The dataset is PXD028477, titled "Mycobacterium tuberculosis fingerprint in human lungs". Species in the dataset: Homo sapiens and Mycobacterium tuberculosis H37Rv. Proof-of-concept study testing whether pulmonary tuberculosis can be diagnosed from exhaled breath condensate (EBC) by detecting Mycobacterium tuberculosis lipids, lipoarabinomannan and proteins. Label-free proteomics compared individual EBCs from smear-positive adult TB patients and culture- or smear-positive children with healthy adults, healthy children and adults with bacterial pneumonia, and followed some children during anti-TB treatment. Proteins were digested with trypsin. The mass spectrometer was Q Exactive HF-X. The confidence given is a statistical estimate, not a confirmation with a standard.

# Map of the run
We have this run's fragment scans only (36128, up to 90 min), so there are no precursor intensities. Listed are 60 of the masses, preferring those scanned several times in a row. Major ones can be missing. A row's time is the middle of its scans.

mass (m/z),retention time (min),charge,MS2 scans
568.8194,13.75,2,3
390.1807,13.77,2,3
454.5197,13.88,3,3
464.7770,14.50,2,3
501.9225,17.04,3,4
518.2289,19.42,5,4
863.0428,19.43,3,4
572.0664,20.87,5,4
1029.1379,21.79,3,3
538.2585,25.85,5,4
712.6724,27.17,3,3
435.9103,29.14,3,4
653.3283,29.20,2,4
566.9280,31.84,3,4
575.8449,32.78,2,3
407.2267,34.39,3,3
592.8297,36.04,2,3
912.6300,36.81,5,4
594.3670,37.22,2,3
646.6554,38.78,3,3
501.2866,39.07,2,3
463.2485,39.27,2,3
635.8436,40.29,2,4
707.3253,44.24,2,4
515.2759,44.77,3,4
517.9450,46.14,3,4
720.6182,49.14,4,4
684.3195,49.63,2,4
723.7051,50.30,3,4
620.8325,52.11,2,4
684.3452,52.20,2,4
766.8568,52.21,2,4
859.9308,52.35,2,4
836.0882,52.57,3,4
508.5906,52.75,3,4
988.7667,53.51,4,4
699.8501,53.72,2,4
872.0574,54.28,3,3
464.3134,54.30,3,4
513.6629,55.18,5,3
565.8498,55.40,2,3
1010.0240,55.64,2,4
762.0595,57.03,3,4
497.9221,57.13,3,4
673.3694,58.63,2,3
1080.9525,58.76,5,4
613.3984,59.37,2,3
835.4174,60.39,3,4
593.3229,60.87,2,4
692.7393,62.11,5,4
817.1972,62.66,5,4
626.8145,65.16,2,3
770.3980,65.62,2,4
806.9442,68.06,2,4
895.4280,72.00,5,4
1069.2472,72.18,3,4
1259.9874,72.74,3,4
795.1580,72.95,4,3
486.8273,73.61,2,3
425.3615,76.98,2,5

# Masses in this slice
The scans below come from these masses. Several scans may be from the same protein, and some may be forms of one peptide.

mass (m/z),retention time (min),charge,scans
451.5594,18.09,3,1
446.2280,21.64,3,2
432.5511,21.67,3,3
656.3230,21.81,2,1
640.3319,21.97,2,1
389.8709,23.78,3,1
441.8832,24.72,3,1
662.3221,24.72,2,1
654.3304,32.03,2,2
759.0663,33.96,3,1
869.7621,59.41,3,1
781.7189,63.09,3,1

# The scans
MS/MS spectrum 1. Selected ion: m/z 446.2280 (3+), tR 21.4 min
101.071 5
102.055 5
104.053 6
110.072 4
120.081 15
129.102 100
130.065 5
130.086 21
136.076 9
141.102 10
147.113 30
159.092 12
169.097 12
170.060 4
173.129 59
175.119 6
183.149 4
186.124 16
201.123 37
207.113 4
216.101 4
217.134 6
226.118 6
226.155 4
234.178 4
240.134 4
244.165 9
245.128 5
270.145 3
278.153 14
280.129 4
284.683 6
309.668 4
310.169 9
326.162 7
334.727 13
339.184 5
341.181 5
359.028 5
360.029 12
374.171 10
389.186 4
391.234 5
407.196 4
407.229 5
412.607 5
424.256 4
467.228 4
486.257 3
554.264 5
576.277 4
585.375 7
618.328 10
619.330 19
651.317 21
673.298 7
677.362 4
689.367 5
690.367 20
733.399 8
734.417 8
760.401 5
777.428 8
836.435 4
Fragment ions: 147.113 [y1] | 278.153 [y2] | 407.196 [y3] | 554.264 [y4] | 651.317 [y5] | 326.162 [y5^2] | 836.435 [y6] | 576.277 [y8^2] | 186.124 [b2] | 129.102 [y1-18] | 130.086 [y1-17] | 389.186 [y3-18] | 169.097 [b2-17] | 374.171 [PFE internal] | 102.055 [imm. E] | 104.053 [imm. M] | 120.081 [imm. F] | 159.092 [imm. W]
Leading candidate: GKWEK[Carbamidomethyl]PFEMK, probability 0.85 / other, probability 0.15

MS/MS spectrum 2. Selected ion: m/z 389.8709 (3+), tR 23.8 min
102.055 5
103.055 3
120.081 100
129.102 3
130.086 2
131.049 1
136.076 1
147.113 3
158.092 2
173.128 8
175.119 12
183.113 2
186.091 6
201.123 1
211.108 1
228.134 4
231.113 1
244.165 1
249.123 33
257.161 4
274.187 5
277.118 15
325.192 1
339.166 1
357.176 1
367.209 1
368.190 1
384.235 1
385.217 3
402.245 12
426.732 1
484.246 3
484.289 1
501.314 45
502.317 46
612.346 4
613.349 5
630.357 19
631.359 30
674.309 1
Fragment ions: 147.113 [y1] | 426.732 [y7^2] | 484.246 [y8^2] | 201.123 [b2] | 674.309 [b6] | 129.102 [y1-18] | 130.086 [y1-17] | 183.113 [b2-18] | 173.128 [a2] | 120.081 [imm. F]
Leading candidate: SLN[Deamidated]SDRVTFK, probability 0.50 / other, probability 0.50

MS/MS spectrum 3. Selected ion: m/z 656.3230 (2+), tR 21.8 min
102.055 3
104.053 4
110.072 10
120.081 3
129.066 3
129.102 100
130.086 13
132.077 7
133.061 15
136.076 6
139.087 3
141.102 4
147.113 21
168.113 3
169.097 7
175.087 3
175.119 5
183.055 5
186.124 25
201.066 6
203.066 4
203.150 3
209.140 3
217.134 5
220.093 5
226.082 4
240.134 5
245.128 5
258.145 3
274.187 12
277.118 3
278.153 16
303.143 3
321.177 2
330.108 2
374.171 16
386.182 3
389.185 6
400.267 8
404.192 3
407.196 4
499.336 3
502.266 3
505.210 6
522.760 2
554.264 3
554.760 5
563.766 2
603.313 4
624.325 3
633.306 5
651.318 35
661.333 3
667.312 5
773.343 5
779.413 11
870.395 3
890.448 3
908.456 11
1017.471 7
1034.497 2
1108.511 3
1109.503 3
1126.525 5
Against scan 1, this peptide measures about 25.03 Da lighter. The peaks in common include that scan's b2, y1, y2, y3, y4 and y5. Moved by the same mass, divided by the ion's charge: that scan's y8^2 to 563.766.
Fragment ions: 147.113 [y1] | 278.153 [y2] | 407.196 [y3] | 554.264 [y4] | 651.318 [y5] | 779.413 [y6] | 908.456 [y7] | 1126.525 [y8] | 563.766 [y8^2] | 186.124 [b2] | 404.192 [b3] | 661.333 [b5] | 1034.497 [b8] | 129.102 [y1-18] | 130.086 [y1-17] | 389.185 [y3-18] | 633.306 [y5-18] | 890.448 [y7-18] | 1108.511 [y8-18] | 1109.503 [y8-17] | 554.760 [y8-18^2] | 168.113 [b2-18] | 169.097 [b2-17] | 386.182 [b3-18] | 1017.471 [b8-17] | 217.134 [PF-28 internal] | 240.134 [EK-18 internal] | 245.128 [PF internal] | 258.145 [EK internal] | 277.118 [FE internal] | 374.171 [PFE internal] | 502.266 [EKPF internal] | 505.210 [PFEM internal] | 102.055 [imm. E] | 104.053 [imm. M] | 120.081 [imm. F]
Leading candidate: GKW[Dioxidation]EKPFEMK, probability 0.90

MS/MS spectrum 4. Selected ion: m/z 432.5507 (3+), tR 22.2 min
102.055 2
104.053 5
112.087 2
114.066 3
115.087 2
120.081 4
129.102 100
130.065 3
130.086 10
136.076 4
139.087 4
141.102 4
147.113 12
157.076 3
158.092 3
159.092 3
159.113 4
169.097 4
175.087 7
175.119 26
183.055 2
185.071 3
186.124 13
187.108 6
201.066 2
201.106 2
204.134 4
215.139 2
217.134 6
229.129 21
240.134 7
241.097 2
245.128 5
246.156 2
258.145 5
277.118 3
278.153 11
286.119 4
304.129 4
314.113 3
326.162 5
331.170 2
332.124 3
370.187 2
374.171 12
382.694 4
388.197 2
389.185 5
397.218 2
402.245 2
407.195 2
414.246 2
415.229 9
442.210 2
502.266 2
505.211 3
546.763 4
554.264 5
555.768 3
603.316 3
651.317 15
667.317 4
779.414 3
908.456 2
Compared with scan 1, the neutral mass is about 41.03 Da lighter. Shared peaks include scan 1's b2, y1, y2, y3, y4, y5 and y5^2. Shifted by that mass, divided by the ion's charge: scan 1's y8^2 to 555.768.
Fragment ions: 147.113 [y1] | 278.153 [y2] | 407.195 [y3] | 554.264 [y4] | 651.317 [y5] | 326.162 [y5^2] | 779.414 [y6] | 908.456 [y7] | 555.768 [y8^2] | 186.124 [b2] | 388.197 [b3] | 129.102 [y1-18] | 130.086 [y1-17] | 389.185 [y3-18] | 546.763 [y8-18^2] | 169.097 [b2-17] | 370.187 [b3-18] | 374.171 [PFE internal] | 502.266 [EKPF internal] | 505.211 [PFEM internal] | 102.055 [imm. E] | 104.053 [imm. M] | 120.081 [imm. F] | 159.092 [imm. W]
Leading candidate: GKW[Oxidation]EKPFEMK, probability 0.90

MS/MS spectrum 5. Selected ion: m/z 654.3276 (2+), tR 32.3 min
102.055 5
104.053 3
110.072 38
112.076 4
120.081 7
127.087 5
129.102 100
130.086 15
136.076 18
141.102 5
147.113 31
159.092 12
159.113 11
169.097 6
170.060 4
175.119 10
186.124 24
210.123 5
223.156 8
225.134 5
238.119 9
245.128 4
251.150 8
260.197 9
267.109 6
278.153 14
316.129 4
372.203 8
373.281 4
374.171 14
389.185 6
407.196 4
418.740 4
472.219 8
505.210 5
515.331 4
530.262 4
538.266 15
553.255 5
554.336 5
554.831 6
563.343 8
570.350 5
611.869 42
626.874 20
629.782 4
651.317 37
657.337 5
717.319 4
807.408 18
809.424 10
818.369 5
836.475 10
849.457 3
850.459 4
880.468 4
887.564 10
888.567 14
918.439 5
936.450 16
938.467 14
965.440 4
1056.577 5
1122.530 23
Against scan 1, the neutral mass is about 29.02 Da lighter. Shared peaks include scan 1's b2, y1, y2, y3 and y5. Moved by the same mass: that scan's y6 to 807.408.
Fragment ions: 147.113 [y1] | 278.153 [y2] | 407.196 [y3] | 651.317 [y5] | 807.408 [y6] | 936.450 [y7] | 1122.530 [y8] | 186.124 [b2] | 372.203 [b3] | 657.337 [b5] | 129.102 [y1-18] | 130.086 [y1-17] | 389.185 [y3-18] | 918.439 [y7-18] | 553.255 [y8-17^2] | 169.097 [b2-17] | 374.171 [PFE internal] | 472.219 [WEK[Formyl] internal] | 505.210 [PFEM internal] | 530.262 [EK[Formyl]PF internal] | 102.055 [imm. E] | 104.053 [imm. M] | 120.081 [imm. F] | 159.092 [imm. W]
Leading candidate: GKWEK[Formyl]PFEMK, probability 0.90

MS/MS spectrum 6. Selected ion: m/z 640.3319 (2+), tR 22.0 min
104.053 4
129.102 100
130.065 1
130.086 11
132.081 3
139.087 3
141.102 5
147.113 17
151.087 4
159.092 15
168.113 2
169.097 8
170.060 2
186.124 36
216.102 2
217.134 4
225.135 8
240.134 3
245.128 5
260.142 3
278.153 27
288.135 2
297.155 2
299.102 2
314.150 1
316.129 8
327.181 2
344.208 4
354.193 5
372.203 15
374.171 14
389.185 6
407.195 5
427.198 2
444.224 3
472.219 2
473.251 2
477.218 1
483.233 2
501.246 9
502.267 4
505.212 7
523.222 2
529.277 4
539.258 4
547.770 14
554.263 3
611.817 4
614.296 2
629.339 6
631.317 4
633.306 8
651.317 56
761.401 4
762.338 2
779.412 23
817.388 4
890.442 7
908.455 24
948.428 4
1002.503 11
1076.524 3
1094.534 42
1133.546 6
Against scan 1, this peptide measures about 57.01 Da lighter. The peaks in common include scan 1's b2, y1, y2, y3, y4 and y5. Shifted by that mass, divided by the ion's charge: that scan's y6 to 779.412, y8^2 to 547.770.
Fragment ions: 147.113 [y1] | 278.153 [y2] | 407.195 [y3] | 554.263 [y4] | 651.317 [y5] | 779.412 [y6] | 908.455 [y7] | 1094.534 [y8] | 547.770 [y8^2] | 611.817 [y9^2] | 186.124 [b2] | 372.203 [b3] | 501.246 [b4] | 629.339 [b5] | 1002.503 [b8] | 1133.546 [b9] | 129.102 [y1-18] | 130.086 [y1-17] | 260.142 [y2-18] | 389.185 [y3-18] | 633.306 [y5-18] | 761.401 [y6-18] | 890.442 [y7-18] | 1076.524 [y8-18] | 539.258 [y8-17^2] | 168.113 [b2-18] | 169.097 [b2-17] | 354.193 [b3-18] | 483.233 [b4-18] | 344.208 [a3] | 473.251 [a4] | 631.317 [parent-18^2] | 217.134 [PF-28 internal] | 245.128 [PF internal] | 288.135 [WE-28 internal] | 316.129 [WE internal] | 374.171 [PFE internal] | 444.224 [KWE internal] | 502.267 [EKPF internal] | 505.212 [PFEM internal] | 104.053 [imm. M] | 159.092 [imm. W]
Leading candidate: GKWEKPFEMK, probability 0.99

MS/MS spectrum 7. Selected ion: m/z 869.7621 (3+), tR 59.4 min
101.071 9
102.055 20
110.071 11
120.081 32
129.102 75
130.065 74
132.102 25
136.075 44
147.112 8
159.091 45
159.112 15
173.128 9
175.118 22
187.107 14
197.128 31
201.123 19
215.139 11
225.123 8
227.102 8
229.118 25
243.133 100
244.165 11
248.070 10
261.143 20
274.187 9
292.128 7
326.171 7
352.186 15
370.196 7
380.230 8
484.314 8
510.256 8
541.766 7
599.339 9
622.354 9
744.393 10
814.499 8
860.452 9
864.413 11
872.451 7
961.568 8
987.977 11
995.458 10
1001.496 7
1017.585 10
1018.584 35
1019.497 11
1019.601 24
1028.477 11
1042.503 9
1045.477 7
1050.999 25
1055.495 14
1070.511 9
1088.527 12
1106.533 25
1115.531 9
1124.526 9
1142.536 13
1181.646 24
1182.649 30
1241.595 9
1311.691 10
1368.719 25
Fragment ions: 132.102 [y1] | 261.143 [y2] | 243.133 [b2] | 484.314 [b4] | 599.339 [b5] | 1019.497 [b8] | 510.256 [b8^2] | 1106.533 [b9] | 987.977 [b17^2] | 1124.526 [b19^2] | 225.123 [b2-18] | 744.393 [b6-18] | 872.451 [b7-18] | 1001.496 [b8-18] | 1088.527 [b9-18] | 1115.531 [b19-18^2] | 102.055 [a1] | 215.139 [a2] | 380.230 [PPGK internal] | 622.354 [PPGKEI internal] | 101.071 [imm. Q] | 136.075 [imm. Y] | 159.091 [imm. W]
Leading candidate: ELKLDYQESPPGKEISC[Carbamidomethyl]WSVEL, probability 0.90

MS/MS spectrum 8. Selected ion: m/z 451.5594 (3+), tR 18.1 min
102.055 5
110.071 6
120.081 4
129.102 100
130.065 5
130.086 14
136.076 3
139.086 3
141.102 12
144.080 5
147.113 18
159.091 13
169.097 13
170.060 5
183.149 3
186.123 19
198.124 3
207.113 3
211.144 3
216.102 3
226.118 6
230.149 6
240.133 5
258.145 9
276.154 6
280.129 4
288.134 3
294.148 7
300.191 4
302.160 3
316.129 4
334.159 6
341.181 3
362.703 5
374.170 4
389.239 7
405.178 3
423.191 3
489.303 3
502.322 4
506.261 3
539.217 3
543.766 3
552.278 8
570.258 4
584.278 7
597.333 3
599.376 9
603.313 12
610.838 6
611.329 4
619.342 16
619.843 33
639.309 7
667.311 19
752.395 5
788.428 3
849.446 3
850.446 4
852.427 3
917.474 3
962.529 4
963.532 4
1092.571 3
Relative to scan 4, the neutral mass is about 57.03 Da heavier. Recurring here: scan 4's b2 and y1. Moved by the same mass, divided by the ion's charge: scan 4's y8^2 to 584.278.
Fragment ions: 147.113 [y1] | 294.148 [y2] | 423.191 [y3] | 570.258 [y4] | 667.311 [y5] | 334.159 [y5^2] | 852.427 [y6] | 584.278 [y8^2] | 186.123 [b2] | 129.102 [y1-18] | 130.086 [y1-17] | 230.149 [y2-64] | 405.178 [y3-18] | 506.261 [y4-64] | 603.313 [y5-64] | 302.160 [y5-64^2] | 788.428 [y6-64] | 917.474 [y7-64] | 552.278 [y8-64^2] | 169.097 [b2-17] | 374.170 [PFE internal] | 102.055 [imm. E] | 120.081 [imm. F] | 159.091 [imm. W]
Leading candidate: GKWEK[Carbamidomethyl]PFEM[Oxidation]K, probability 0.85 / other, probability 0.15

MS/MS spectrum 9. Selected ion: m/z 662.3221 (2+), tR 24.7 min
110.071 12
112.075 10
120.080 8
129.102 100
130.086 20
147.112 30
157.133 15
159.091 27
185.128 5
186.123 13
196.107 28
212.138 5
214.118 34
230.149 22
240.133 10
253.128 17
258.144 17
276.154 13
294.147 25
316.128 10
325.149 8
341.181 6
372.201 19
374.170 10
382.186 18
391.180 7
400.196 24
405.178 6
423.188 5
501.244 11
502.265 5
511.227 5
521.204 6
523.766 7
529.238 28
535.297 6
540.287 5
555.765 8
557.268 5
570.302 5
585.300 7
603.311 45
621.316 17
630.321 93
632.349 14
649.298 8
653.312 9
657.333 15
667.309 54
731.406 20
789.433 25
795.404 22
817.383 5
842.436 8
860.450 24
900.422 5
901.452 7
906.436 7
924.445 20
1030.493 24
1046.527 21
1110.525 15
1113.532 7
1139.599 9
Relative to scan 5, this peptide measures about 15.99 Da heavier. Recurring here: that scan's b5 and y1. Moved by the same mass: that scan's y2 to 294.147, y3 to 423.188, y5 to 667.309.
Fragment ions: 147.112 [y1] | 294.147 [y2] | 423.188 [y3] | 667.309 [y5] | 795.404 [y6] | 924.445 [y7] | 1110.525 [y8] | 555.765 [y8^2] | 214.118 [b2] | 400.196 [b3] | 529.238 [b4] | 657.333 [b5] | 901.452 [b7] | 1030.493 [b8] | 129.102 [y1-18] | 130.086 [y1-17] | 230.149 [y2-64] | 405.178 [y3-18] | 603.311 [y5-64] | 649.298 [y5-18] | 325.149 [y5-18^2] | 731.406 [y6-64] | 860.450 [y7-64] | 906.436 [y7-18] | 1046.527 [y8-64] | 523.766 [y8-64^2] | 196.107 [b2-18] | 382.186 [b3-18] | 511.227 [b4-18] | 1113.532 [b9-64] | 186.123 [a2] | 372.201 [a3] | 501.244 [a4] | 630.321 [parent-64^2] | 653.312 [parent-18^2] | 240.133 [EK-18 internal] | 258.144 [EK internal] | 316.128 [WE internal] | 374.170 [PFE internal] | 502.265 [EKPF internal] | 521.204 [PFEM[Oxidation] internal] | 120.080 [imm. F] | 159.091 [imm. W]
Leading candidate: [Formyl]-GKWEKPFEM[Oxidation]K, probability 0.85 / other, probability 0.15

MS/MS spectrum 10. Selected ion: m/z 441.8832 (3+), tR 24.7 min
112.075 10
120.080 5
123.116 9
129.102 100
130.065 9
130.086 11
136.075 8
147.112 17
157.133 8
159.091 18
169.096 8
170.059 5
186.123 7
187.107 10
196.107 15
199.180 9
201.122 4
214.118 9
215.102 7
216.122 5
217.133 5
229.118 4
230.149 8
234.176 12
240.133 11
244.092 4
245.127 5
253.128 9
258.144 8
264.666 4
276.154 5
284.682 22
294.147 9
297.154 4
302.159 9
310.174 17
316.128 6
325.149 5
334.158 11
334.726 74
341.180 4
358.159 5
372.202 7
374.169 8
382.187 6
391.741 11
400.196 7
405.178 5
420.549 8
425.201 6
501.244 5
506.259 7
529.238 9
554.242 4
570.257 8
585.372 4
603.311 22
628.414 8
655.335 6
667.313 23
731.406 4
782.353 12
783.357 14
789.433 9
Fragment ions: 147.112 [y1] | 294.147 [y2] | 570.257 [y4] | 667.313 [y5] | 334.158 [y5^2] | 214.118 [b2] | 400.196 [b3] | 529.238 [b4] | 129.102 [y1-18] | 130.086 [y1-17] | 230.149 [y2-64] | 405.178 [y3-18] | 506.259 [y4-64] | 603.311 [y5-64] | 302.159 [y5-64^2] | 325.149 [y5-18^2] | 731.406 [y6-64] | 196.107 [b2-18] | 382.187 [b3-18] | 186.123 [a2] | 372.202 [a3] | 501.244 [a4] | 420.549 [parent-64^3] | 374.169 [PFE internal] | 120.080 [imm. F] | 159.091 [imm. W]
Leading candidate: [Formyl]-GKWEKPFEM[Oxidation]K, probability 0.50 / GKWEK[Formyl]PFEM[Oxidation]K, probability 0.25 / other, probability 0.25

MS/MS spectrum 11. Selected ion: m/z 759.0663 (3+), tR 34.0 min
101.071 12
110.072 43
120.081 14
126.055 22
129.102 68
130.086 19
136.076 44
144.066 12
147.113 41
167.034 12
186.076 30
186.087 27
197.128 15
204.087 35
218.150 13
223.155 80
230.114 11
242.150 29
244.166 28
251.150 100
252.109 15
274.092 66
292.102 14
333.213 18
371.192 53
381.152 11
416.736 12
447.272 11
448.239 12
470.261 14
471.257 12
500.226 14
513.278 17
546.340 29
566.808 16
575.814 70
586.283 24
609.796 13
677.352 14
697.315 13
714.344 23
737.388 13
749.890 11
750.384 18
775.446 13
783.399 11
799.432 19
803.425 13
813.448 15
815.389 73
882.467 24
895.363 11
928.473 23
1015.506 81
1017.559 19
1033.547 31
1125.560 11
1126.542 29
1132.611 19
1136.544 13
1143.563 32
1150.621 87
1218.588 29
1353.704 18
Fragment ions: 147.113 [y1] | 218.150 [y2] | 471.257 [y5] | 586.283 [y6] | 714.344 [y7] | 815.389 [y8] | 928.473 [y9] | 1015.506 [y10] | 1143.563 [y11] | 251.150 [b2] | 447.272 [b4] | 546.340 [b5] | 775.446 [b7] | 416.736 [b8^2] | 1033.547 [b10] | 1132.611 [b11] | 566.808 [b11^2] | 129.102 [y1-18] | 130.086 [y1-17] | 697.315 [y7-17] | 1125.560 [y11-18] | 1126.542 [y11-17] | 223.155 [a2] | 186.087 [QG internal] | 197.128 [PV internal] | 230.114 [TQ internal] | 101.071 [imm. Q] | 110.072 [imm. H]
Leading candidate: HIPVVTQGSNVQSLTQDD[Dehydrated]GVAK, probability 0.80 / HIPVVTQGSNVQSLTQD[Dehydrated]DGVAK, probability 0.05 / other, probability 0.15

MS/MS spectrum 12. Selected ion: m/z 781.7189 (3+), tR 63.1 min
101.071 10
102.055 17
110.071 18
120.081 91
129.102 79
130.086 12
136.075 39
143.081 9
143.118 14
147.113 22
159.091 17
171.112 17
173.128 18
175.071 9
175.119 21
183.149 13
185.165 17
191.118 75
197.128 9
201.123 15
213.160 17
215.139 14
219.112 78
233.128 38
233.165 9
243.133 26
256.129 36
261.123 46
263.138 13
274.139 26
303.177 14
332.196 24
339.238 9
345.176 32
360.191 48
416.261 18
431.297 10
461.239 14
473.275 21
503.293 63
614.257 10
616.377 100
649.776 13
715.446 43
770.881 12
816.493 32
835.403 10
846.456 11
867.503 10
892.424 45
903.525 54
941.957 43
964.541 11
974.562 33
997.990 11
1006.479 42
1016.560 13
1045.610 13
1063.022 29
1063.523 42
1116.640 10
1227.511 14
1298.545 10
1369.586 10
Fragment ions: 175.119 [y1] | 303.177 [y3] | 416.261 [y4] | 503.293 [y5] | 616.377 [y6] | 715.446 [y7] | 816.493 [y8] | 903.525 [y9] | 974.562 [y10] | 1116.640 [y12] | 770.881 [y16^2] | 835.403 [y17^2] | 892.424 [y18^2] | 941.957 [y19^2] | 1006.479 [y20^2] | 1063.022 [y21^2] | 219.112 [b2] | 332.196 [b3] | 461.239 [b4] | 1227.511 [b11] | 1298.545 [b12] | 1369.586 [b13] | 191.118 [a2] | 143.081 [AA internal] | 173.128 [TV-28 internal] | 185.165 [VI-28 internal] | 201.123 [TV internal] | 213.160 [VI internal] | 215.139 [LE-28 internal] | 243.133 [LE internal] | 102.055 [imm. E] | 120.081 [imm. F] | 1063.523 [y21^2 isotope]
Leading candidate: AFLEVNEEGSEAAASTVISIAGR and a sodium ion in place of a proton (+21.982 Da), position not fixed by the fragments, probability 0.90

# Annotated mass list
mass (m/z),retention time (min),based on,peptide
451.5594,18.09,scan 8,GKWEK[Carbamidomethyl]PFEM[Oxidation]K
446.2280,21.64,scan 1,GKWEK[Carbamidomethyl]PFEMK
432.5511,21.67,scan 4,GKW[Oxidation]EKPFEMK
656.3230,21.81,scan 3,GKW[Dioxidation]EKPFEMK
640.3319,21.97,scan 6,GKWEKPFEMK
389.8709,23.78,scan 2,SLN[Deamidated]SDRVTFK (uncertain)
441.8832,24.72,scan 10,[Formyl]-GKWEKPFEM[Oxidation]K (only a guess)
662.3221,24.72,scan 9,[Formyl]-GKWEKPFEM[Oxidation]K
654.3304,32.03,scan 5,GKWEK[Formyl]PFEMK
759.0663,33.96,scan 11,HIPVVTQGSNVQSLTQDD[Dehydrated]GVAK (site uncertain)
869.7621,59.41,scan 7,ELKLDYQESPPGKEISC[Carbamidomethyl]WSVEL
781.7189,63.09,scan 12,AFLEVNEEGSEAAASTVISIAGR with a sodium ion in place of a proton (+21.982 Da); the site is not settled